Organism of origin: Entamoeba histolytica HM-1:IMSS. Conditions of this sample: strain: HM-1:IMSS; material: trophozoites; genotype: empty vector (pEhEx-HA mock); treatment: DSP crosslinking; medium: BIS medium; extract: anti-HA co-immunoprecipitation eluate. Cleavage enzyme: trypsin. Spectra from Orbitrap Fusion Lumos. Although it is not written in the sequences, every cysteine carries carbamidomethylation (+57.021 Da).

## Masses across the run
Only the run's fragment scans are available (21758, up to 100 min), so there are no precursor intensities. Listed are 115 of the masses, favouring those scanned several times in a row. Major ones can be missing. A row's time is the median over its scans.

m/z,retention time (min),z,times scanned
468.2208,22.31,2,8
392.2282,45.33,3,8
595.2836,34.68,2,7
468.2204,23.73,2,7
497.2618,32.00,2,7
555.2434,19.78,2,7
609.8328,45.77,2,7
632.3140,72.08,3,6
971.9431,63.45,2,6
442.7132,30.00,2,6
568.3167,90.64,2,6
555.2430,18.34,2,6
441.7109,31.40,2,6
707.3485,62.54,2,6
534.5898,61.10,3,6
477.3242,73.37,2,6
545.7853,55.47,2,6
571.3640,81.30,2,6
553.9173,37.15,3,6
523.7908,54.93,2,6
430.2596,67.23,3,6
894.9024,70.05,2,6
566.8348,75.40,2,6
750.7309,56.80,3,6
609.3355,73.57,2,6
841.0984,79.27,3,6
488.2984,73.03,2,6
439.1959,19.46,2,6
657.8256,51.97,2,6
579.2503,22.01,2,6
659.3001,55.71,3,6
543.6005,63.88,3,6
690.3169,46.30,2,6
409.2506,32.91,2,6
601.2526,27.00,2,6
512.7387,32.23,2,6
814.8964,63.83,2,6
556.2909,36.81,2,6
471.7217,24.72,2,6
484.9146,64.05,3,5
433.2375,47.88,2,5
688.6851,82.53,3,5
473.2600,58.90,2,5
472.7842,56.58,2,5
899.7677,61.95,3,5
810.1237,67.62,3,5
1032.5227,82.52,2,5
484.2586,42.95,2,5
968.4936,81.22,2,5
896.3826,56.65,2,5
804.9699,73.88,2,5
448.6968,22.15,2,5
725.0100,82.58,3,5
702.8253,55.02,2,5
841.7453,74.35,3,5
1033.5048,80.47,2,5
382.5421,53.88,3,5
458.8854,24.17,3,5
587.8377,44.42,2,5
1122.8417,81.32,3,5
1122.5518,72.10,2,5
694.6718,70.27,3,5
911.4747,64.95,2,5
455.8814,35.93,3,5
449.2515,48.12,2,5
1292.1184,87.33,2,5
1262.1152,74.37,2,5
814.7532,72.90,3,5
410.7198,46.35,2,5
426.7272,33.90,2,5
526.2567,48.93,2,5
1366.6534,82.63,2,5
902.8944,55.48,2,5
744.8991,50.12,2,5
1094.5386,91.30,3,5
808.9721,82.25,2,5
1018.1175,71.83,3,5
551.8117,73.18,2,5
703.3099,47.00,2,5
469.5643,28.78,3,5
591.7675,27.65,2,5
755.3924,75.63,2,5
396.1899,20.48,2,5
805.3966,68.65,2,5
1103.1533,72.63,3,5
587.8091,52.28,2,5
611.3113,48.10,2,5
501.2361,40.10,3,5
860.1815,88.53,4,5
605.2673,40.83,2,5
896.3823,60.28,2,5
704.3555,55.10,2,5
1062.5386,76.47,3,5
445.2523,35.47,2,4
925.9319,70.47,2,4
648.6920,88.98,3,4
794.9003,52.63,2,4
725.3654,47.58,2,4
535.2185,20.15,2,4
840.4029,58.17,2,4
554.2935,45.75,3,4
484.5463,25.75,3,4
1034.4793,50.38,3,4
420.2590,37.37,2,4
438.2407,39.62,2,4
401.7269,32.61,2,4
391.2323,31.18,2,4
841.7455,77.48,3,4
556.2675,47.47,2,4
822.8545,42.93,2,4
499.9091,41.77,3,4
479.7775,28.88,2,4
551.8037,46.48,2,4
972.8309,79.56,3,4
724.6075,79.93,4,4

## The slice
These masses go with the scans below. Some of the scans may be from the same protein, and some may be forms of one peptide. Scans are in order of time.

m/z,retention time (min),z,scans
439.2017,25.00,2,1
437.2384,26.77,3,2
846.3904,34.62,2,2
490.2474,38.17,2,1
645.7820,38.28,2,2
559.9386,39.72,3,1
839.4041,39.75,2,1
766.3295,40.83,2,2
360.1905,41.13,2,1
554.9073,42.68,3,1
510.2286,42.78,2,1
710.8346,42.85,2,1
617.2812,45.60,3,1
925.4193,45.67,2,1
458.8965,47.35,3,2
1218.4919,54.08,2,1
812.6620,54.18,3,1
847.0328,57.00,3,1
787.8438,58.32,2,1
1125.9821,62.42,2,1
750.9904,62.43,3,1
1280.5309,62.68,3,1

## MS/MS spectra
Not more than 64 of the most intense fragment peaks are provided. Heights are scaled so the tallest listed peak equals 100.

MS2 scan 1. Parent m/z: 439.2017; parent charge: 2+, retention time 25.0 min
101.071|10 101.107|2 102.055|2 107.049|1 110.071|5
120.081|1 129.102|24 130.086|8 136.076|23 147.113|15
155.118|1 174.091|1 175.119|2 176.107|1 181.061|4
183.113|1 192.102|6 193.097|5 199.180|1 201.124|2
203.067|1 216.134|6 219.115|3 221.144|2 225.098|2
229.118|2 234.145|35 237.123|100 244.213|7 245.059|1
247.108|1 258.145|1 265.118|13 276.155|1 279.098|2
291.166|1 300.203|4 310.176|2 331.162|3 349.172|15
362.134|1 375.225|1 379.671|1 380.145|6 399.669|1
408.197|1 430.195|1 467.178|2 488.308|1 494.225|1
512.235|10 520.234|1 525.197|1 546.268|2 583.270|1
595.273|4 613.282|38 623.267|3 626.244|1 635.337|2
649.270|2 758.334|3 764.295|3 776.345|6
Peak labels: 147.113 y1 +K | 234.145 y2 +S | 349.172 y3 +D | 512.235 y4 +Y | 613.282 y5 +T | 776.345 y6 +Y | 265.118 b2 +TY | 129.102 y1-H2O | 130.086 y1-NH3 | 216.134 y2-H2O | 331.162 y3-H2O | 494.225 y4-H2O | 595.273 y5-H2O | 758.334 y6-H2O | 379.671 y6-H2O++ | 247.108 b2-H2O | 626.244 b5-H2O | 237.123 a2 | 430.195 p-H2O++ | 203.067 DS internal | 279.098 YD internal | 362.134 TYD-H2O internal | 380.145 TYD internal | 467.178 TYDS internal | 101.107 K immonium | 136.076 Y immonium
Best match: TYTYDSK [confident, 99%]
Source protein: Galactose/N-acetyl-D-galactosamine lectin heavy subunit 1 (hgl1, P32022) (or a close relative)

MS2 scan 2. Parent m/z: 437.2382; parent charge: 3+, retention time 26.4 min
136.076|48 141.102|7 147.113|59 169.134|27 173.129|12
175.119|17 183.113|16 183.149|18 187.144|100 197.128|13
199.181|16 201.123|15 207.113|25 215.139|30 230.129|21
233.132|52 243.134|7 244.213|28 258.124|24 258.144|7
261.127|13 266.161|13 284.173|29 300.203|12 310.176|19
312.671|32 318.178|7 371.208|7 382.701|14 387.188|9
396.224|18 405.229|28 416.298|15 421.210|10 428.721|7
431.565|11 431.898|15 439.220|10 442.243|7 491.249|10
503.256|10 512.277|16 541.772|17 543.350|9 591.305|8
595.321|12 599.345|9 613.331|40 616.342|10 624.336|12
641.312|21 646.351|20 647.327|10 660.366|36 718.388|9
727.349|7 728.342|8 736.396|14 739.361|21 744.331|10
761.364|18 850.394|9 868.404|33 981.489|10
Peak labels: 147.113 y1 +K | 310.176 y2 +Y | 439.220 y3 +E | 624.336 y5 +GK | 312.671 y5++ | 739.361 y6 +D | 868.404 y7 +E | 981.489 y8 +L | 491.249 y8++ | 541.772 y9++ +T | 591.305 y10++ +V | 421.210 y3-H2O | 850.394 y7-H2O | 431.565 p-NH3+++ | 136.076 Y immonium | 431.898 p-NH3+++ M+1
Best match: KVTLEDGKEYK [confident, 99%]
Source protein: Galactose/N-acetyl-D-galactosamine lectin heavy subunit 1 (hgl1, P32022)

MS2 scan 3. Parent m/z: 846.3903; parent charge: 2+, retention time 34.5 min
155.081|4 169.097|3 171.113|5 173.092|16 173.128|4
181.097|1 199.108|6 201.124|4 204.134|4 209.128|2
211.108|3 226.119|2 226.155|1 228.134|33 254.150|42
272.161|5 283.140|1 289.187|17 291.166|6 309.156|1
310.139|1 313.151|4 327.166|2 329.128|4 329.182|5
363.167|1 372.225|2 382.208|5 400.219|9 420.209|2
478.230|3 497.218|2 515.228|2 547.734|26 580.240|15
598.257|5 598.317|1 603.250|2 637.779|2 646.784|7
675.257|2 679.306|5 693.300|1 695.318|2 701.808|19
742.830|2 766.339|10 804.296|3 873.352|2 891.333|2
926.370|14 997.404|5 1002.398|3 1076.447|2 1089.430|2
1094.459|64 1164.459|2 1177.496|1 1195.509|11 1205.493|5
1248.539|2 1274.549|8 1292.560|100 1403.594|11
Peak labels: 204.134 y2 +GK | 291.166 y3 +S | 420.209 y4 +E | 580.240 y5 +C | 679.306 y6 +V | 766.339 y7 +S | 926.370 y8 +C | 997.404 y9 +A | 1094.459 y10 +P | 547.734 y10++ | 1195.509 y11 +T | 598.257 y11++ | 1292.560 y12 +P | 646.784 y12++ | 173.092 b2 +AT | 272.161 b3 +V | 400.219 b4 +Q | 598.317 b6 +PT | 1076.447 y10-H2O | 1177.496 y11-H2O | 1274.549 y12-H2O | 637.779 y12-H2O++ | 1403.594 y13-NH3 | 701.808 y13-H2O++ | 155.081 b2-H2O | 254.150 b3-H2O | 382.208 b4-H2O | 372.225 a4 | 169.097 PA internal | 171.113 PT-CO internal | 173.128 TV-CO internal | 181.097 PT-H2O internal | 199.108 PT internal | 201.124 TV internal | 226.119 QP internal | 228.134 VQ internal | 309.156 QPT-H2O internal | 327.166 QPT internal | 329.128 PAC internal | 329.182 TVQ internal | 515.228 PACSV internal | 675.257 PACSVC internal
Best match: ATVQPTPACSVCESGK [confident, 99%]
Source protein: Galactose/N-acetyl-D-galactosamine lectin heavy subunit 1 (hgl1, P32022)

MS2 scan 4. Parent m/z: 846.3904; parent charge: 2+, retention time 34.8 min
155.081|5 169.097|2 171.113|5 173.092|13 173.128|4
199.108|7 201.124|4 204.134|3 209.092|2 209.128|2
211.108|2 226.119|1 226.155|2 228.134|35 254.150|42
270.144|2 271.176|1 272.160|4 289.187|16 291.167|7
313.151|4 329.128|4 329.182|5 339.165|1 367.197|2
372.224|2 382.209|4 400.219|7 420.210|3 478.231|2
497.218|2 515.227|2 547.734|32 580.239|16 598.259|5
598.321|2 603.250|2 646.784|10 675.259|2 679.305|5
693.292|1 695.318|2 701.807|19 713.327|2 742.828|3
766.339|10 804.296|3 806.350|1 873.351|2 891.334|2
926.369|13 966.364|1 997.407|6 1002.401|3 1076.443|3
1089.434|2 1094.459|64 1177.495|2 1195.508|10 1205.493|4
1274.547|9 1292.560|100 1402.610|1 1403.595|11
The same precursor as scan 3 and at about the same time. Recurring here: scan 3's y8, y9, y10, y10++, y11, y11++, y12 and y12++.
Peak labels: 204.134 y2 +GK | 291.167 y3 +S | 420.210 y4 +E | 580.239 y5 +C | 679.305 y6 +V | 766.339 y7 +S | 926.369 y8 +C | 997.407 y9 +A | 1094.459 y10 +P | 547.734 y10++ | 1195.508 y11 +T | 598.259 y11++ | 1292.560 y12 +P | 646.784 y12++ | 173.092 b2 +AT | 272.160 b3 +V | 400.219 b4 +Q | 598.321 b6 +PT | 1076.443 y10-H2O | 1177.495 y11-H2O | 1274.547 y12-H2O | 1402.610 y13-H2O | 1403.595 y13-NH3 | 701.807 y13-H2O++ | 155.081 b2-H2O | 254.150 b3-H2O | 382.209 b4-H2O | 372.224 a4 | 169.097 PA internal | 171.113 PT-CO internal | 173.128 TV-CO internal | 199.108 PT internal | 201.124 TV internal | 226.119 QP internal | 228.134 VQ internal | 270.144 TPA internal | 329.128 PAC internal | 329.182 TVQ internal | 367.197 PTPA internal | 515.227 PACSV internal | 675.259 PACSVC internal
Best match: ATVQPTPACSVCESGK [confident, 99%]
Source protein: Galactose/N-acetyl-D-galactosamine lectin heavy subunit 1 (hgl1, P32022)

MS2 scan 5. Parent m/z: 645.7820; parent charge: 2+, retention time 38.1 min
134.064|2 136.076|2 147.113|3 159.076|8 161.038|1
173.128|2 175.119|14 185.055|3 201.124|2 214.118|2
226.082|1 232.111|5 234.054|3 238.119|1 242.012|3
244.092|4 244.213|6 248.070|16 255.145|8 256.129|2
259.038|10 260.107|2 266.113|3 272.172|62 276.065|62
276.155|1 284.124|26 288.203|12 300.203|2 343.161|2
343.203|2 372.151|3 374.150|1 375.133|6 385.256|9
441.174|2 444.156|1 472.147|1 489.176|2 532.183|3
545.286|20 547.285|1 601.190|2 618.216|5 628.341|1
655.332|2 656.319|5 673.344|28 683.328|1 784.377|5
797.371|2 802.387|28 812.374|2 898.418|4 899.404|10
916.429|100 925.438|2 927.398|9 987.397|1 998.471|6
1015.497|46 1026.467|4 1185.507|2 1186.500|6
Peak labels: 175.119 y1 +R | 272.172 y2 +P | 385.256 y3 +I | 545.286 y4 +C | 673.344 y5 +Q | 802.387 y6 +E | 916.429 y7 +N | 1015.497 y8 +V | 276.065 b2 +DC | 375.133 b3 +V | 489.176 b4 +N | 618.216 b5 +E | 255.145 y2-NH3 | 656.319 y5-NH3 | 784.377 y6-H2O | 898.418 y7-H2O | 899.404 y7-NH3 | 998.471 y8-NH3 | 472.147 b4-NH3 | 601.190 b5-NH3 | 248.070 a2 | 214.118 VN internal | 226.082 NE-H2O internal | 232.111 CV-CO internal | 244.092 NE internal | 260.107 CV internal | 343.161 VNE internal | 372.151 NEQ internal | 374.150 CVN internal | 532.183 NEQC internal
Best match: DCVNEQCIPR [confident, 99%]
Source protein: Galactose/N-acetyl-D-galactosamine lectin heavy subunit 1 (hgl1, P32022) (or a close relative)

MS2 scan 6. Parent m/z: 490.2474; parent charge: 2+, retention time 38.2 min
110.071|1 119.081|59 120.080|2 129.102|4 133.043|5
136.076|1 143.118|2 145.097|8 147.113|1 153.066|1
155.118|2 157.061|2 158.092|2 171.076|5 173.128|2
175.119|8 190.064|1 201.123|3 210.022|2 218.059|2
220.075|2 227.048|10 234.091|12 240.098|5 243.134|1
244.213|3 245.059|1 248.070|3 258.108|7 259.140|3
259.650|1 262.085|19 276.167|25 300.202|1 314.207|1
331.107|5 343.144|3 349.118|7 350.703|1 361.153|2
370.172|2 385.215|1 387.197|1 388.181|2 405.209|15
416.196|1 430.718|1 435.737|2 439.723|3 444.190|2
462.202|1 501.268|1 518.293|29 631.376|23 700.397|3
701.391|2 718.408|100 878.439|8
Peak labels: 175.119 y1 +R | 276.167 y2 +T | 405.209 y3 +E | 518.293 y4 +I | 259.650 y4++ | 631.376 y5 +L | 718.408 y6 +S | 878.439 y7 +C | 439.723 y7++ | 262.085 b2 +TC | 349.118 b3 +S | 462.202 b4 +L | 158.092 y1-NH3 | 259.140 y2-NH3 | 387.197 y3-H2O | 388.181 y3-NH3 | 501.268 y4-NH3 | 700.397 y6-H2O | 350.703 y6-H2O++ | 430.718 y7-H2O++ | 331.107 b3-H2O | 444.190 b4-H2O | 234.091 a2 | 173.128 SL-CO internal | 201.123 SL internal | 220.075 CS-CO internal | 243.134 IE internal | 248.070 CS internal | 314.207 SLI internal | 343.144 CSL-H2O internal | 361.153 CSL internal | 133.043 C(cam) immonium
Best match: TCSLIETR [confident, 99%]
Source protein: Galactose/N-acetyl-D-galactosamine lectin heavy subunit 1 (hgl1, P32022)

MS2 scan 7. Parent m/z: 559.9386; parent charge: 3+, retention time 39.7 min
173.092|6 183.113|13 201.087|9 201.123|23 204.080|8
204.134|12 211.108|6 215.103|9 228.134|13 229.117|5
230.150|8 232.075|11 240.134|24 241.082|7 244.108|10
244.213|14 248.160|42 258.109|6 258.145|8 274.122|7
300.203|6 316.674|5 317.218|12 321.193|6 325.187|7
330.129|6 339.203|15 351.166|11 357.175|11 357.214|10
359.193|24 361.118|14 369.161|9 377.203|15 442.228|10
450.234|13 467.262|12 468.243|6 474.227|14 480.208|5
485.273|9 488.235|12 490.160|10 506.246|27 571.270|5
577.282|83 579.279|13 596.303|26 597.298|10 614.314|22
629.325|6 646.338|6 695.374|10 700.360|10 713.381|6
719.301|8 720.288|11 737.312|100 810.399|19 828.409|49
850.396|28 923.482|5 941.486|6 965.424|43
Peak labels: 248.160 y2 +TK | 377.203 y3 +E | 506.246 y4 +E | 577.282 y5 +A | 737.312 y6 +C | 369.161 y6++ | 850.396 y7 +L | 965.424 y8 +D | 474.227 y12+++ | 258.145 b2 +EK | 357.214 b3 +V | 485.273 b4 +Q | 614.314 b5 +E | 713.381 b6 +V | 828.409 b7 +D | 941.486 b8 +L | 359.193 y3-H2O | 488.235 y4-H2O | 719.301 y6-H2O | 720.288 y6-NH3 | 240.134 b2-H2O | 339.203 b3-H2O | 467.262 b4-H2O | 468.243 b4-NH3 | 596.303 b5-H2O | 695.374 b6-H2O | 810.399 b7-H2O | 923.482 b8-H2O | 230.150 a2 | 173.092 AE-CO internal | 201.087 AE internal | 201.123 EV-CO internal | 204.080 CA-CO internal | 211.108 EV-H2O internal | 215.103 VD internal | 228.134 VQ internal | 229.117 EV internal | 232.075 CA internal | 258.109 QE internal | 274.122 LC internal | 330.129 AEE internal | 357.175 VQE internal | 361.118 CAE internal | 490.160 CAEE internal
Best match: EKVQEVDLCAEETK [confident, 99%]
Source protein: Galactose/N-acetyl-D-galactosamine lectin heavy subunit 1 (hgl1, P32022)

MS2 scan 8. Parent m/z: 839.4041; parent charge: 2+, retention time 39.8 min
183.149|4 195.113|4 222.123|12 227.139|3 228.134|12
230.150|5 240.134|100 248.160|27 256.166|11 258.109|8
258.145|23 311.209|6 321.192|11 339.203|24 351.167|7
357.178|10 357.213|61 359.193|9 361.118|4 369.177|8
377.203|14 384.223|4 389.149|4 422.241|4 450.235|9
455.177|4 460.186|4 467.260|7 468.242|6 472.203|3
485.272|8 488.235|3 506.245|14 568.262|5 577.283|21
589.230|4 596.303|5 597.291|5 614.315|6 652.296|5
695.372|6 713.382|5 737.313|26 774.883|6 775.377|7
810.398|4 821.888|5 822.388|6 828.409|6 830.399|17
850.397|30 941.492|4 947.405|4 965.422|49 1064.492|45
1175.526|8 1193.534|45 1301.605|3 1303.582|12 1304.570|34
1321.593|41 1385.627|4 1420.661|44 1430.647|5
Same neutral mass as scan 7, at another charge and at about the same time. Shared peaks include scan 7's b8, y2, y3, y4, y5, y6, y7 and y8.
Peak labels: 248.160 y2 +TK | 377.203 y3 +E | 506.245 y4 +E | 577.283 y5 +A | 737.313 y6 +C | 850.397 y7 +L | 965.422 y8 +D | 1064.492 y9 +V | 1193.534 y10 +E | 1321.593 y11 +Q | 1420.661 y12 +V | 774.883 y13++ +K | 258.145 b2 +EK | 357.213 b3 +V | 485.272 b4 +Q | 614.315 b5 +E | 713.382 b6 +V | 828.409 b7 +D | 941.492 b8 +L | 1301.605 b11 +CAE | 1430.647 b12 +E | 359.193 y3-H2O | 488.235 y4-H2O | 947.405 y8-H2O | 1175.526 y10-H2O | 1303.582 y11-H2O | 1304.570 y11-NH3 | 652.296 y11-H2O++ | 240.134 b2-H2O | 339.203 b3-H2O | 467.260 b4-H2O | 468.242 b4-NH3 | 596.303 b5-H2O | 597.291 b5-NH3 | 695.372 b6-H2O | 810.398 b7-H2O | 230.150 a2 | 830.399 p-H2O++ | 228.134 VQ internal | 258.109 QE internal | 357.178 VQE internal | 361.118 CAE internal | 389.149 DLC internal | 460.186 DLCA internal | 472.203 QEVD internal
Best match: EKVQEVDLCAEETK [confident, 99%]
Source protein: Galactose/N-acetyl-D-galactosamine lectin heavy subunit 1 (hgl1, P32022)

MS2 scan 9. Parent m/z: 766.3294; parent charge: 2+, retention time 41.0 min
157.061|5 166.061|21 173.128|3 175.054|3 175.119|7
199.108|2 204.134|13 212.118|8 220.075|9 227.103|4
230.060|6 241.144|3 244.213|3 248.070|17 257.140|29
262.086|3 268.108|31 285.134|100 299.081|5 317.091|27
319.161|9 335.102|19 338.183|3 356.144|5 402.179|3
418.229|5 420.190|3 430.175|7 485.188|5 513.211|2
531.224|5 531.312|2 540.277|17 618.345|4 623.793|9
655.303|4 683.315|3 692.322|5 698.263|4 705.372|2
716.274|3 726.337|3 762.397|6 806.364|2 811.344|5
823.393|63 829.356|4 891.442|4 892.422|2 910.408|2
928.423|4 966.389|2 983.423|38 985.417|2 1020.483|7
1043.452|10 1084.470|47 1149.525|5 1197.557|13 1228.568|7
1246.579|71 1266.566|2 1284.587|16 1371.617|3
Peak labels: 175.119 y1 +R | 338.183 y2 +Y | 540.277 y4 +TT | 655.303 y5 +D | 726.337 y6 +A | 823.393 y7 +P | 983.423 y8 +C | 1084.470 y9 +T | 1197.557 y10 +L | 1284.587 y11 +S | 1371.617 y12 +S | 248.070 b2 +CS | 335.102 b3 +S | 806.364 y7-NH3 | 966.389 y8-NH3 | 1266.566 y11-H2O | 230.060 b2-H2O | 317.091 b3-H2O | 430.175 b4-H2O | 531.224 b5-H2O | 220.075 a2 | 262.086 TC internal
Best match: CSSLTCPADTTYR [confident, 99%]
Source protein: Galactose/N-acetyl-D-galactosamine lectin heavy subunit 1 (hgl1, P32022) (or a close relative)
Likely co-fragmented peptide: FHPEEEGSSIVDGK [z=2] - 204.134 y2 | 285.134 b2 | 319.161 y3 | 418.229 y4 | 531.312 y5 | 618.345 y6 | 705.372 y7 | 762.397 y8 | 891.442 y9 | 1020.483 y10 | 1149.525 y11 | 1246.579 y12

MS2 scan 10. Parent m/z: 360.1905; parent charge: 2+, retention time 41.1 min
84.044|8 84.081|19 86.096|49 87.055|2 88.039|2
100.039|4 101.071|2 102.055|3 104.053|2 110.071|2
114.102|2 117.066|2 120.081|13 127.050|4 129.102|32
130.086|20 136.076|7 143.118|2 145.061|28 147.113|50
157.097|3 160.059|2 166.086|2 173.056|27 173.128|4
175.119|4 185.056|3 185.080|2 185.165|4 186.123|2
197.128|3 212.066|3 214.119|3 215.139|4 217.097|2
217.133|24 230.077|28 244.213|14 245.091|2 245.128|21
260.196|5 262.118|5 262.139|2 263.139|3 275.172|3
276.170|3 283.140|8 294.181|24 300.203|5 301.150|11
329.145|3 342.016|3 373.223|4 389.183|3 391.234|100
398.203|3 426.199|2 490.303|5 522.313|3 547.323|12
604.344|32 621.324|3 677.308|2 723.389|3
Peak labels: 147.113 y1 +K | 294.181 y2 +F | 391.234 y3 +P | 490.303 y4 +V | 547.323 y5 +G | 604.344 y6 +G | 173.056 b2 +N(deam)G | 230.077 b3 +G | 329.145 b4 +V | 426.199 b5 +P | 129.102 y1-H2O | 130.086 y1-NH3 | 276.170 y2-H2O | 373.223 y3-H2O | 212.066 b3-H2O | 88.039 a1 | 145.061 a2 | 301.150 a4 | 398.203 a5 | 157.097 GV internal | 197.128 VP internal | 214.119 GGV internal | 217.133 PF-CO internal | 245.128 PF internal | 84.081 K-NH3 immonium | 120.081 F immonium
Best match: N(deam)GGVPFK [confident, 99%]
Source protein: Galactose/N-acetyl-D-galactosamine lectin heavy subunit 1 (hgl1, P32022) (or a close relative)

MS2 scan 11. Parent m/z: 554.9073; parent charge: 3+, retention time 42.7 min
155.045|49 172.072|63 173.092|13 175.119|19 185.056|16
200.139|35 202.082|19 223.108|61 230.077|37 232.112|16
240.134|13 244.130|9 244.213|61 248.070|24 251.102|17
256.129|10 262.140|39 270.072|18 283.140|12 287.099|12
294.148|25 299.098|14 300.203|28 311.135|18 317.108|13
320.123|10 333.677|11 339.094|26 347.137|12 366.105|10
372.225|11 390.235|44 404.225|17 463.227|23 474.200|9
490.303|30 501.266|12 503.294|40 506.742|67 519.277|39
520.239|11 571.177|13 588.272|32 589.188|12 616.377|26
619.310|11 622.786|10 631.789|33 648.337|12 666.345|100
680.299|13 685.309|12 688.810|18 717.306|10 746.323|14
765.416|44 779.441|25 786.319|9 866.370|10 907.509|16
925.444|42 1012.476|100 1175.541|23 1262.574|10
Peak labels: 262.140 y2 +DK | 390.235 y3 +K | 519.277 y4 +E | 666.345 y5 +F | 333.677 y5++ | 765.416 y6 +V | 925.444 y7 +C | 463.227 y7++ | 1012.476 y8 +S | 506.742 y8++ | 1175.541 y9 +Y | 588.272 y9++ | 1262.574 y10 +S | 631.789 y10++ | 688.810 y11++ +N | 746.323 y12++ +D | 172.072 b2 +GN | 287.099 b3 +D | 244.130 y2-H2O | 372.225 y3-H2O | 501.266 y4-H2O | 648.337 y5-H2O | 622.786 y10-H2O++ | 680.299 y11-NH3++ | 155.045 b2-NH3 | 270.072 b3-NH3 | 202.082 NS internal | 223.108 SY-CO internal | 230.077 ND internal | 248.070 SC internal | 251.102 SY internal | 299.098 DNS-H2O internal | 317.108 DNS internal | 347.137 SCV internal | 520.239 FEKD internal
Best match: GNDNSYSCVFEKDK [confident, 99%]
Source protein: Galactose/N-acetyl-D-galactosamine lectin heavy subunit 1 (hgl1, P32022)
Likely co-fragmented peptide: EAGAYIVATGR [z=2] - 175.119 y1 | 404.225 y4 | 503.294 y5 | 616.377 y6 | 779.441 y7

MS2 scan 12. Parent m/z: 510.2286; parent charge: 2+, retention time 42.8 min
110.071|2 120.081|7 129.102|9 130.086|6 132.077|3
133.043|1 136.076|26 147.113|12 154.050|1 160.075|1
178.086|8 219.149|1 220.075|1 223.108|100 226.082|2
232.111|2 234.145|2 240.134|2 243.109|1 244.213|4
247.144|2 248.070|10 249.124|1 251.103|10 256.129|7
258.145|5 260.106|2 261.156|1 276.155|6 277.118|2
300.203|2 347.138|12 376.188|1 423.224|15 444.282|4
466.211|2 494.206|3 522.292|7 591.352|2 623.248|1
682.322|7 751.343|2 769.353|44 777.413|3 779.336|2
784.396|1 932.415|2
Peak labels: 147.113 y1 +K | 276.155 y2 +E | 423.224 y3 +F | 522.292 y4 +V | 682.322 y5 +C | 769.353 y6 +S | 932.415 y7 +Y | 251.103 b2 +SY | 129.102 y1-H2O | 130.086 y1-NH3 | 258.145 y2-H2O | 751.343 y6-H2O | 223.108 a2 | 219.149 VF-CO internal | 220.075 SC-CO internal | 232.111 CV-CO internal | 247.144 VF internal | 248.070 SC internal | 249.124 FE-CO internal | 260.106 CV internal | 277.118 FE internal | 347.138 SCV internal | 376.188 VFE internal | 494.206 SCVF internal | 120.081 F immonium | 133.043 C(cam) immonium | 136.076 Y immonium
Best match: SYSCVFEK [confident, 99%]
Source protein: Galactose/N-acetyl-D-galactosamine lectin heavy subunit 1 (hgl1, P32022) (or a close relative)

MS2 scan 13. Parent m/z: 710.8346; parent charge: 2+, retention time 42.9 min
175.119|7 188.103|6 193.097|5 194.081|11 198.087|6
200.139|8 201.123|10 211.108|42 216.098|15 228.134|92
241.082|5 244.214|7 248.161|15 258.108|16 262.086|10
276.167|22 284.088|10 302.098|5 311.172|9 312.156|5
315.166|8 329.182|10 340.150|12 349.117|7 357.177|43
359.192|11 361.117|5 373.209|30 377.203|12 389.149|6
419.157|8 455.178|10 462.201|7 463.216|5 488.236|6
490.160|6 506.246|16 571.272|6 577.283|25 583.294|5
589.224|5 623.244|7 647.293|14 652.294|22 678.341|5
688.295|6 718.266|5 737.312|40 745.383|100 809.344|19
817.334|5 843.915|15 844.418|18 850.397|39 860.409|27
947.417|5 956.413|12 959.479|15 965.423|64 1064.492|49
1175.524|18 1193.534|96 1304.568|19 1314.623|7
Relative to scan 8, the neutral mass is about 257.14 Da lighter. Recurring here: that scan's y3, y4, y5, y6, y7, y8, y9 and y10. Shifted by that mass: that scan's b4 to 228.134 (b2 here), b5 to 357.177 (b3 here), b7 to 571.272 (b5 here).
Peak labels: 248.161 y2 +TK | 377.203 y3 +E | 506.246 y4 +E | 577.283 y5 +A | 737.312 y6 +C | 850.397 y7 +L | 965.423 y8 +D | 1064.492 y9 +V | 1193.534 y10 +E | 228.134 b2 +VQ | 357.177 b3 +E | 571.272 b5 +VD | 359.192 y3-H2O | 488.236 y4-H2O | 947.417 y8-H2O | 1175.524 y10-H2O | 1304.568 y11-NH3 | 652.294 y11-H2O++ | 211.108 b2-NH3 | 340.150 b3-NH3 | 200.139 a2 | 329.182 a3 | 258.108 QE internal | 361.117 CAE internal | 389.149 DLC internal | 490.160 CAEE internal
Best match: VQEVDLCAEETK [confident, 99%]
Source protein: Galactose/N-acetyl-D-galactosamine lectin heavy subunit 1 (hgl1, P32022)
Likely co-fragmented peptide: EGDYFVSCSNDK [z=2] - 302.098 b3 | 463.216 y4 | 623.244 y5 | 809.344 y7 | 956.413 y8

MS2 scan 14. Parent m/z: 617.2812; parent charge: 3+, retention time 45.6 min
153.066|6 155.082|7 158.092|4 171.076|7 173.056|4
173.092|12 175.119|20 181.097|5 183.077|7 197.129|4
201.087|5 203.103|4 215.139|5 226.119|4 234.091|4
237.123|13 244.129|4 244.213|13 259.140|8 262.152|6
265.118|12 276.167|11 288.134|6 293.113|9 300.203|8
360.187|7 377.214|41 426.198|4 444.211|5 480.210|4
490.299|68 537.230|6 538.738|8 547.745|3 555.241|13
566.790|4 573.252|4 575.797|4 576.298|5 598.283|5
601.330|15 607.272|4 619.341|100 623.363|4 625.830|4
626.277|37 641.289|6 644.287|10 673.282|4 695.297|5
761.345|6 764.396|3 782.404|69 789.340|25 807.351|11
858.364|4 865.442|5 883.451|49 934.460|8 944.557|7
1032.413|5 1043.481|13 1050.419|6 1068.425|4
Peak labels: 175.119 y1 +R | 276.167 y2 +T | 377.214 y3 +T | 490.299 y4 +I | 619.341 y5 +E | 782.404 y6 +Y | 883.451 y7 +T | 1043.481 y8 +C | 201.087 b2 +EA | 444.211 b4 +DK | 573.252 b5 +E | 644.287 b6 +A | 807.351 b7 +Y | 1068.425 b9 +CT | 158.092 y1-NH3 | 259.140 y2-NH3 | 360.187 y3-NH3 | 601.330 y5-H2O | 764.396 y6-H2O | 865.442 y7-H2O | 695.297 y11-NH3++ | 183.077 b2-H2O | 426.198 b4-H2O | 555.241 b5-H2O | 626.277 b6-H2O | 789.340 b7-H2O | 1050.419 b9-H2O | 173.092 a2 | 197.129 IT-H2O internal | 203.103 TT internal | 215.139 IT internal | 237.123 TY-CO internal | 244.129 DK internal | 265.118 TY internal | 293.113 YE internal
Best match: EADKEAYCTYEITTR [confident, 99%]
Source protein: Galactose/N-acetyl-D-galactosamine lectin heavy subunit 1 (hgl1, P32022) (or a close relative)

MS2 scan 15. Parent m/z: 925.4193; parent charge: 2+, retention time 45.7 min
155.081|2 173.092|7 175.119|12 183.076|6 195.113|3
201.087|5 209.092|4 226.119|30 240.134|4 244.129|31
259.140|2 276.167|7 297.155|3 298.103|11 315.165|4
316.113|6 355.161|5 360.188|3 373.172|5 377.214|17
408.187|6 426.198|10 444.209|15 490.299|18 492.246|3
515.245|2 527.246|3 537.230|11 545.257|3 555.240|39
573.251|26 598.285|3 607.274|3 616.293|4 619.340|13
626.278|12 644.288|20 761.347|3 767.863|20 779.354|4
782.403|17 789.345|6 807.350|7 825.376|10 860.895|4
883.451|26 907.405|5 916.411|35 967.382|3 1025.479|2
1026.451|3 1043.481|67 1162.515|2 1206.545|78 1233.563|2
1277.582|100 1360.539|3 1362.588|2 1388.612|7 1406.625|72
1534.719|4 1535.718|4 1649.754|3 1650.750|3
The same neutral mass as scan 14, in a different charge state and at about the same time. Recurring here: scan 14's y1, y2, y3, y4, y5, y6, y7 and y8.
Peak labels: 175.119 y1 +R | 276.167 y2 +T | 377.214 y3 +T | 490.299 y4 +I | 619.340 y5 +E | 782.403 y6 +Y | 883.451 y7 +T | 1043.481 y8 +C | 1206.545 y9 +Y | 1277.582 y10 +A | 1406.625 y11 +E | 1534.719 y12 +K | 767.863 y12++ | 1649.754 y13 +D | 825.376 y13++ | 860.895 y14++ +A | 201.087 b2 +EA | 316.113 b3 +D | 444.209 b4 +K | 573.251 b5 +E | 644.288 b6 +A | 807.350 b7 +Y | 967.382 b8 +C | 1360.539 b11 +TYE | 259.140 y2-NH3 | 360.188 y3-NH3 | 1025.479 y8-H2O | 1026.451 y8-NH3 | 1388.612 y11-H2O | 183.076 b2-H2O | 298.103 b3-H2O | 426.198 b4-H2O | 555.240 b5-H2O | 626.278 b6-H2O | 789.345 b7-H2O | 173.092 a2 | 545.257 a5 | 616.293 a6 | 779.354 a7 | 916.411 p-H2O++ | 244.129 DK internal | 315.165 ADK internal | 355.161 DKE-H2O internal | 373.172 DKE internal | 492.246 KEAY internal | 1535.718 y12 M+1 | 1650.750 y13 M+1
Best match: EADKEAYCTYEITTR [confident, 99%]
Source protein: Galactose/N-acetyl-D-galactosamine lectin heavy subunit 1 (hgl1, P32022) (or a close relative)

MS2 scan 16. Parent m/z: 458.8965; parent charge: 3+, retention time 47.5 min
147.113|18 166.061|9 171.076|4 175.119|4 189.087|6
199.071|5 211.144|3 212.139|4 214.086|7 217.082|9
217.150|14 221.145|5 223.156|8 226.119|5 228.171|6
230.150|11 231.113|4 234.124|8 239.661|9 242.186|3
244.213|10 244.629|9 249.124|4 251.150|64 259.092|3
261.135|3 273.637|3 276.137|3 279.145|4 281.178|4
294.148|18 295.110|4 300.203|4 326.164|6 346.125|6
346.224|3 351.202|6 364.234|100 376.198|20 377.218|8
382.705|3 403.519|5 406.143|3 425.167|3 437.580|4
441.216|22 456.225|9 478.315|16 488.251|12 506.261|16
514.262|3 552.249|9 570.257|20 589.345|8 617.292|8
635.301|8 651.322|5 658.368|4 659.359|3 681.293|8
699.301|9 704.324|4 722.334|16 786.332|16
Peak labels: 147.113 y1 +K | 294.148 y2 +M(ox) | 441.216 y3 +F | 570.257 y4 +E | 699.301 y5 +E | 786.332 y6 +S | 251.150 b2 +LH | 364.234 b3 +L | 589.345 b5 +PQ | 230.150 y2-CH4SO | 276.137 y2-H2O | 377.218 y3-CH4SO | 506.261 y4-CH4SO | 552.249 y4-H2O | 635.301 y5-CH4SO | 681.293 y5-H2O | 722.334 y6-CH4SO | 346.224 b3-H2O | 658.368 b6-H2O | 223.156 a2 | 189.087 SE-CO internal | 199.071 SE-H2O internal | 211.144 LP internal | 217.082 SE internal | 226.119 PQ internal | 259.092 EE internal | 295.110 FM(ox) internal | 346.125 SEE internal
Best match: LHLPQSEEFM(ox)K [confident, 99%]
Source protein: Galactose/N-acetyl-D-galactosamine lectin heavy subunit 1 (hgl1, P32022) (or a close relative)

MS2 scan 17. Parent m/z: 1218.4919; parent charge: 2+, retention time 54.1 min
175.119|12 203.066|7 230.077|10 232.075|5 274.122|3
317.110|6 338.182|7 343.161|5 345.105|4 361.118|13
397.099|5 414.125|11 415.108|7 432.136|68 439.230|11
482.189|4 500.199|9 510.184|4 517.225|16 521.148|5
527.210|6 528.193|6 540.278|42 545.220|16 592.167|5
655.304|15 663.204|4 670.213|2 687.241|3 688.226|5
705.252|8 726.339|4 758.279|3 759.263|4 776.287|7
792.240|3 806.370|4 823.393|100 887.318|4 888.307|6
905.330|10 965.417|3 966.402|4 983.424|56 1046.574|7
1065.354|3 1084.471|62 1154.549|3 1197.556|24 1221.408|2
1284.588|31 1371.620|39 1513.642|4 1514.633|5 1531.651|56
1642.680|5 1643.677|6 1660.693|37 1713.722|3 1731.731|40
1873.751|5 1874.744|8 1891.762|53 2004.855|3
Compared with scan 9, the neutral mass is about 904.32 Da heavier. Shared peaks include that scan's y5, y6, y7, y8, y9, y10, y11 and y12.
Peak labels: 175.119 y1 +R | 338.182 y2 +Y | 439.230 y3 +T | 540.278 y4 +T | 655.304 y5 +D | 726.339 y6 +A | 823.393 y7 +P | 983.424 y8 +C | 1084.471 y9 +T | 1197.556 y10 +L | 1284.588 y11 +S | 1371.620 y12 +S | 1531.651 y13 +C | 1660.693 y14 +E | 1731.731 y15 +A | 1891.762 y16 +C | 2004.855 y17 +I | 203.066 b2 +SD | 317.110 b3 +N | 432.136 b4 +D | 545.220 b5 +I | 705.252 b6 +C | 776.287 b7 +A | 905.330 b8 +E | 1065.354 b9 +C | 806.370 y7-NH3 | 965.417 y8-H2O | 966.402 y8-NH3 | 1513.642 y13-H2O | 1514.633 y13-NH3 | 1642.680 y14-H2O | 1643.677 y14-NH3 | 1713.722 y15-H2O | 1873.751 y16-H2O | 1874.744 y16-NH3 | 414.125 b4-H2O | 415.108 b4-NH3 | 527.210 b5-H2O | 528.193 b5-NH3 | 687.241 b6-H2O | 688.226 b6-NH3 | 758.279 b7-H2O | 759.263 b7-NH3 | 887.318 b8-H2O | 888.307 b8-NH3 | 1221.408 b11-H2O | 517.225 a5 | 230.077 DN internal | 232.075 CA internal | 274.122 IC internal | 343.161 NDI internal | 345.105 DND internal | 361.118 CAE internal | 521.148 CAEC internal
Best match: SDNDICAECSSLTCPADTTYR [confident, 99%]
Source protein: Galactose/N-acetyl-D-galactosamine lectin heavy subunit 1 (hgl1, P32022) (or a close relative)

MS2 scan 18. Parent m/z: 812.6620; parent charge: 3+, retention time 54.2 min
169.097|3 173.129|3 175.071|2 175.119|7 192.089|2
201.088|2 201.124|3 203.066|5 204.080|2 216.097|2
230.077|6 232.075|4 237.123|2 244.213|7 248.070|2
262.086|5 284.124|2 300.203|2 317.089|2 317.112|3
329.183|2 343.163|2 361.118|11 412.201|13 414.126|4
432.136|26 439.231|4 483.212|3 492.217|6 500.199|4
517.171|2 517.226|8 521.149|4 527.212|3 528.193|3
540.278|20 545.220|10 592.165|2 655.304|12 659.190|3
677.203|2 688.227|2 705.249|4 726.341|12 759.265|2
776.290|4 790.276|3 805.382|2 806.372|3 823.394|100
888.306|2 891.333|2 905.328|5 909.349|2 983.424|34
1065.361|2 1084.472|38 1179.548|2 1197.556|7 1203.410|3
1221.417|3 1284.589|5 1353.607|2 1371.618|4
The same neutral mass as scan 17, in a different charge state and at about the same time. The peaks in common include that scan's y5, y6, y7, y8, y9, y10, y11 and y12.
Peak labels: 175.119 y1 +R | 439.231 y3 +TY | 540.278 y4 +T | 655.304 y5 +D | 726.341 y6 +A | 823.394 y7 +P | 412.201 y7++ | 983.424 y8 +C | 492.217 y8++ | 1084.472 y9 +T | 1197.556 y10 +L | 1284.589 y11 +S | 1371.618 y12 +S | 203.066 b2 +SD | 317.112 b3 +N | 432.136 b4 +D | 545.220 b5 +I | 705.249 b6 +C | 776.290 b7 +A | 905.328 b8 +E | 1065.361 b9 +C | 805.382 y7-H2O | 806.372 y7-NH3 | 483.212 y8-H2O++ | 1179.548 y10-H2O | 1353.607 y12-H2O | 414.126 b4-H2O | 527.212 b5-H2O | 528.193 b5-NH3 | 688.227 b6-NH3 | 759.265 b7-NH3 | 888.306 b8-NH3 | 1221.417 b11-H2O | 175.071 a2 | 517.226 a5 | 169.097 PA internal | 173.129 SL-CO internal | 201.088 AE internal | 201.124 SL internal | 204.080 CA-CO internal | 230.077 DN internal | 232.075 CA internal | 248.070 CS internal | 262.086 TC internal | 284.124 PAD internal | 343.163 NDI internal | 361.118 CAE internal | 521.149 CAEC internal
Best match: SDNDICAECSSLTCPADTTYR [confident, 99%]
Source protein: Galactose/N-acetyl-D-galactosamine lectin heavy subunit 1 (hgl1, P32022) (or a close relative)

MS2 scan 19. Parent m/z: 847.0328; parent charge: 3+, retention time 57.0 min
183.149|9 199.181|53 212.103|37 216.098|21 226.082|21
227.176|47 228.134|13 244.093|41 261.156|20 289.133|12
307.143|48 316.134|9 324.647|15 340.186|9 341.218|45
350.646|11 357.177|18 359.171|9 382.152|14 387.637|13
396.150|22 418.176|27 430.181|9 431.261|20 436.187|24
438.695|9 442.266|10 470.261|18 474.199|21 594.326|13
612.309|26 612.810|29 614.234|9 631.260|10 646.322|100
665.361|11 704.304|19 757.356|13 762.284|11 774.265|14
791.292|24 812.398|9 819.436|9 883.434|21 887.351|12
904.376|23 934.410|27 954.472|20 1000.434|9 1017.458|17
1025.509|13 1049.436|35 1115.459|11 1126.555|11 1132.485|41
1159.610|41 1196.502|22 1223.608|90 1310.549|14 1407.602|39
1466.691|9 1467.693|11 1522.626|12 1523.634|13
Peak labels: 307.143 y2 +CK | 436.187 y3 +E | 646.322 y5 +PI | 934.410 y7 +CQ | 1049.436 y8 +D | 1196.502 y9 +F | 1310.549 y10 +N | 1407.602 y11 +P | 704.304 y11++ | 1522.626 y12 +D | 289.133 b2 +CK | 631.260 b5 +NNN | 316.134 b5++ | 791.292 b6 +C | 396.150 b6++ | 904.376 b7 +I | 1017.458 b8 +I | 1132.485 b9 +D | 418.176 y3-H2O | 757.356 y6-NH3 | 614.234 b5-NH3 | 774.265 b6-NH3 | 387.637 b6-NH3++ | 887.351 b7-NH3 | 1000.434 b8-NH3 | 1115.459 b9-NH3 | 212.103 PN internal | 340.186 PIE internal | 359.171 PNF internal | 474.199 DPNF internal | 762.284 PNFDCQ internal | 1523.634 y12 M+1
Best match: CKNNNCIIDPNFDCQPIECK [confident, 99%]
Source protein: Galactose/N-acetyl-D-galactosamine lectin heavy subunit 1 (hgl1, P32022) (or a close relative)
Likely co-fragmented peptide: ILNEPTAAAM(ox)AYGLNK [z=2] - 227.176 b2 | 261.156 y2 | 341.218 b3 | 431.261 y4 | 470.261 b4 | 594.326 y5 | 665.361 y6 | 812.398 y7 | 883.434 y8 | 954.472 y9 | 1025.509 y10 | 1126.555 y11 | 1223.608 y12 | 1466.691 y14

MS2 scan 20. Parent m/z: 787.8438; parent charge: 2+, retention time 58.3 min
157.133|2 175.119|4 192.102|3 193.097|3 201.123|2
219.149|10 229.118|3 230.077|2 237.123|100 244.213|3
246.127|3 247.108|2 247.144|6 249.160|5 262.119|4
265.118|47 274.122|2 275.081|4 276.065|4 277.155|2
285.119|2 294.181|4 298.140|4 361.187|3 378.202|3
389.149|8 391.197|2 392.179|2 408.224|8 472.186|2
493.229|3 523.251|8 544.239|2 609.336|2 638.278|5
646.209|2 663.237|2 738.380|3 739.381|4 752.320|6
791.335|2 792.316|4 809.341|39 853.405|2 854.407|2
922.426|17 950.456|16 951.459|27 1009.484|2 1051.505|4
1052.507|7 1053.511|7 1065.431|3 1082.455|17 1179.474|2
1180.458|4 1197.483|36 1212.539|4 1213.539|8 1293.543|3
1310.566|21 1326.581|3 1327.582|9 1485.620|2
Peak labels: 294.181 y2 +FK | 408.224 y3 +N | 523.251 y4 +D | 638.278 y5 +D | 752.320 y6 +N | 809.341 y7 +G | 922.426 y8 +L | 1082.455 y9 +C | 1197.483 y10 +D | 1310.566 y11 +I | 265.118 b2 +TY | 378.202 b3 +I | 493.229 b4 +D | 277.155 y2-NH3 | 391.197 y3-NH3 | 791.335 y7-H2O | 792.316 y7-NH3 | 1065.431 y9-NH3 | 1179.474 y10-H2O | 1180.458 y10-NH3 | 1293.543 y11-NH3 | 247.108 b2-H2O | 237.123 a2 | 201.123 ID-CO internal | 229.118 ID internal | 230.077 ND internal | 246.127 CL-CO internal | 262.119 NF internal | 274.122 CL internal | 276.065 DC internal | 389.149 IDC internal | 392.179 YID internal
Best match: TYIDCLGNDDNFK [confident, 99%]
Source protein: Galactose/N-acetyl-D-galactosamine lectin heavy subunit 1 (hgl1, P32022)
Likely co-fragmented peptide: VFNCTPDETSVFR [z=2] - 175.119 y1 | 247.144 b2 | 361.187 b3 | 609.336 y5 | 738.380 y6 | 853.405 y7 | 950.456 y8 | 1051.505 y9

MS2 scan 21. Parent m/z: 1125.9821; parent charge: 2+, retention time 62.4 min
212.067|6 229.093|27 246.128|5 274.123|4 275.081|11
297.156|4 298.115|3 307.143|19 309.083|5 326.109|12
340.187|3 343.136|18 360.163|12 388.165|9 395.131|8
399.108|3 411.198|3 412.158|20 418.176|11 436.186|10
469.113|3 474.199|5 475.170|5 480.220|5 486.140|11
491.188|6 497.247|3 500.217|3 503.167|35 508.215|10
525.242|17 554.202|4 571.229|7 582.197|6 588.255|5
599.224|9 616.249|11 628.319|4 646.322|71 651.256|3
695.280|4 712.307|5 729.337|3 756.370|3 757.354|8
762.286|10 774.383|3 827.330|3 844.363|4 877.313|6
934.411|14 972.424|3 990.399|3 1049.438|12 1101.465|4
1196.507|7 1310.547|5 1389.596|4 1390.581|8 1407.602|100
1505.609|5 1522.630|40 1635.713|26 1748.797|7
Against scan 19, the neutral mass is about 288.13 Da lighter. The peaks in common include that scan's y3, y5, y7, y8, y9, y10, y11 and y12. Moved by the same mass: scan 19's b5 to 343.136 (b3 here), b6 to 503.167 (b4 here), b7 to 616.249 (b5 here), b8 to 729.337 (b6 here), b9 to 844.363 (b7 here).
Peak labels: 307.143 y2 +CK | 436.186 y3 +E | 646.322 y5 +PI | 774.383 y6 +Q | 934.411 y7 +C | 1049.438 y8 +D | 1196.507 y9 +F | 1310.547 y10 +N | 1407.602 y11 +P | 1522.630 y12 +D | 1635.713 y13 +I | 1748.797 y14 +I | 229.093 b2 +NN | 343.136 b3 +N | 503.167 b4 +C | 616.249 b5 +I | 729.337 b6 +I | 844.363 b7 +D | 418.176 y3-H2O | 756.370 y6-H2O | 757.354 y6-NH3 | 1389.596 y11-H2O | 1390.581 y11-NH3 | 1505.609 y12-NH3 | 212.067 b2-NH3 | 326.109 b3-NH3 | 486.140 b4-NH3 | 599.224 b5-NH3 | 712.307 b6-NH3 | 827.330 b7-NH3 | 475.170 a4 | 588.255 a5 | 246.128 CI-CO internal | 274.123 CI internal | 275.081 NC internal | 340.187 PIE internal | 388.165 NCI internal | 474.199 DPNF internal | 500.217 PIEC internal | 762.286 PNFDCQ internal
Best match: NNNCIIDPNFDCQPIECK [confident, 99%]
Source protein: Galactose/N-acetyl-D-galactosamine lectin heavy subunit 1 (hgl1, P32022) (or a close relative)

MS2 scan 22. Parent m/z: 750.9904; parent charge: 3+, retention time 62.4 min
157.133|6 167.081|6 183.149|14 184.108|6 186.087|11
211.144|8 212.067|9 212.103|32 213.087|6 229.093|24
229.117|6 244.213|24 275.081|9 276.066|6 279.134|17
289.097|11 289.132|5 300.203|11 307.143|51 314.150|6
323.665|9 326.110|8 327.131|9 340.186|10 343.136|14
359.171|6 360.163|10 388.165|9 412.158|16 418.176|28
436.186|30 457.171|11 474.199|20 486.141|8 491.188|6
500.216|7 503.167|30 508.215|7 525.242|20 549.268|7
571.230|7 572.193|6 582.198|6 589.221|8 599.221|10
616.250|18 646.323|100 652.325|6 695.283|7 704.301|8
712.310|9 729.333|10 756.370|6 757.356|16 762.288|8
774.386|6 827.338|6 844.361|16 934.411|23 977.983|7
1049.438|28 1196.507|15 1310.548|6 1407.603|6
The same neutral mass as scan 21, at another charge and at about the same time. The peaks in common include scan 21's y3, y5, y6, y7, y8, y9, y10 and y11.
Peak labels: 307.143 y2 +CK | 436.186 y3 +E | 549.268 y4 +I | 646.323 y5 +P | 323.665 y5++ | 774.386 y6 +Q | 934.411 y7 +C | 1049.438 y8 +D | 1196.507 y9 +F | 1310.548 y10 +N | 1407.603 y11 +P | 704.301 y11++ | 229.093 b2 +NN | 343.136 b3 +N | 503.167 b4 +C | 616.250 b5 +I | 729.333 b6 +I | 844.361 b7 +D | 289.132 y2-H2O | 418.176 y3-H2O | 756.370 y6-H2O | 757.356 y6-NH3 | 212.067 b2-NH3 | 326.110 b3-NH3 | 486.141 b4-NH3 | 599.221 b5-NH3 | 712.310 b6-NH3 | 827.338 b7-NH3 | 183.149 PI-CO internal | 184.108 PN-CO internal | 211.144 PI internal | 212.103 PN internal | 213.087 DP internal | 229.117 ID internal | 275.081 NC internal | 276.066 DC internal | 289.097 CQ internal | 327.131 DPN internal | 340.186 PIE internal | 359.171 PNF internal | 388.165 NCI internal | 474.199 DPNF internal | 500.216 PIEC internal | 762.288 PNFDCQ internal
Best match: NNNCIIDPNFDCQPIECK [confident, 99%]
Source protein: Galactose/N-acetyl-D-galactosamine lectin heavy subunit 1 (hgl1, P32022) (or a close relative)

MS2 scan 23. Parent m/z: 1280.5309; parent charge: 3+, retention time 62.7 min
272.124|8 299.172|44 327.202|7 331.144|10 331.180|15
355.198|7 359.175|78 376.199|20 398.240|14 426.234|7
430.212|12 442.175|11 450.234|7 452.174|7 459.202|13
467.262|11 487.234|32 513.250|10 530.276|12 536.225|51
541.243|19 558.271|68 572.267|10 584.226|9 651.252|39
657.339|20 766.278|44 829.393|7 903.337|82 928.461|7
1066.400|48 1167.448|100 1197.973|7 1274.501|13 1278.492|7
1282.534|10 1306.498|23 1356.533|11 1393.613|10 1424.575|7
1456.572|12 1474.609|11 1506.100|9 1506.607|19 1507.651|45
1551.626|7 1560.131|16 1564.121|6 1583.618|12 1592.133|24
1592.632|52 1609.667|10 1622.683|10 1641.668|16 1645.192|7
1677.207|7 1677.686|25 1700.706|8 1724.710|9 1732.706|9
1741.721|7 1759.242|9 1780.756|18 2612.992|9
Peak labels: 536.225 y4 | 651.252 y5 +D | 766.278 y6 +D | 903.337 y7 +H | 452.174 y7++ | 1066.400 y8 +Y | 1167.448 y9 +T | 584.226 y9++ | 1393.613 y11 +II | 1507.651 y12 +N | 1622.683 y13 +D | 1780.756 y15 +GT | 1197.973 y20++ | 1306.498 y22++ +GC | 1456.572 y25++ +SNV | 1506.100 y26++ +V | 1592.133 y28++ +GD | 1641.668 y29++ +V | 359.175 b3 +CVV | 487.234 b4 +Q | 558.271 b5 +A | 657.339 b6 +V | 829.393 b8 +GD | 928.461 b9 +V | 1732.706 b31++ | 1274.501 y22-CH4SO++ | 1424.575 y25-CH4SO++ | 1560.131 y28-CH4SO++ | 1583.618 y28-NH3++ | 1609.667 y29-CH4SO++ | 541.243 b5-NH3 | 331.180 a3 | 530.276 a5 | 272.124 VGD internal | 299.172 VQA internal | 327.202 VVQ internal | 398.240 VVQA internal | 1506.607 y26++ M+1 | 1592.632 y28++ M+1
Best match: CVVQAVGDVSNVGCGYCSM(ox)GTDNIITYHDDCNSR [confident, 99%]
Source protein: Galactose/N-acetyl-D-galactosamine lectin heavy subunit 1 (hgl1, P32022)

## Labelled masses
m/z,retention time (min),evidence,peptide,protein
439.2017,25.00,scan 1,TYTYDSK,hgl1 (or a close relative)
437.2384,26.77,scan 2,KVTLEDGKEYK,hgl1
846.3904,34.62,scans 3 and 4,ATVQPTPACSVCESGK,hgl1
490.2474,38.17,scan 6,TCSLIETR,hgl1
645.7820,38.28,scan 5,DCVNEQCIPR,hgl1 (or a close relative)
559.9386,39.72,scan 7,EKVQEVDLCAEETK,hgl1
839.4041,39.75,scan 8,EKVQEVDLCAEETK,hgl1
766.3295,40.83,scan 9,CSSLTCPADTTYR,hgl1 (or a close relative)
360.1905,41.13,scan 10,N(deam)GGVPFK,hgl1 (or a close relative)
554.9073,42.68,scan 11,GNDNSYSCVFEKDK,hgl1
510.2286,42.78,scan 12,SYSCVFEK,hgl1 (or a close relative)
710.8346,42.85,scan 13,VQEVDLCAEETK,hgl1
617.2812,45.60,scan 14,EADKEAYCTYEITTR,hgl1 (or a close relative)
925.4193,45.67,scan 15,EADKEAYCTYEITTR,hgl1 (or a close relative)
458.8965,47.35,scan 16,LHLPQSEEFM(ox)K,hgl1 (or a close relative)
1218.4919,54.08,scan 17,SDNDICAECSSLTCPADTTYR,hgl1 (or a close relative)
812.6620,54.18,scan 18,SDNDICAECSSLTCPADTTYR,hgl1 (or a close relative)
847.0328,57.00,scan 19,CKNNNCIIDPNFDCQPIECK,hgl1 (or a close relative)
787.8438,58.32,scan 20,TYIDCLGNDDNFK,hgl1
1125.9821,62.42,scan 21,NNNCIIDPNFDCQPIECK,hgl1 (or a close relative)
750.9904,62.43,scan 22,NNNCIIDPNFDCQPIECK,hgl1 (or a close relative)
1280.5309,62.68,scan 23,CVVQAVGDVSNVGCGYCSM(ox)GTDNIITYHDDCNSR,hgl1

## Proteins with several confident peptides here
- Scans 1, 2, 3, 4, 5, 6, 7, 8, 9, 10, 11, 12, 13, 14, 15, 16, 17, 18, 19, 20, 21, 22 and 23: 18 peptides of Galactose/N-acetyl-D-galactosamine lectin heavy subunit 1 (hgl1, P32022). These scans cover residues 702-735, 749-762, 767-794, 800-815, 828-838, 844-866, 896-921 and 925-973 of its 1293 residues. 10 of the peptides could also come from a close relative.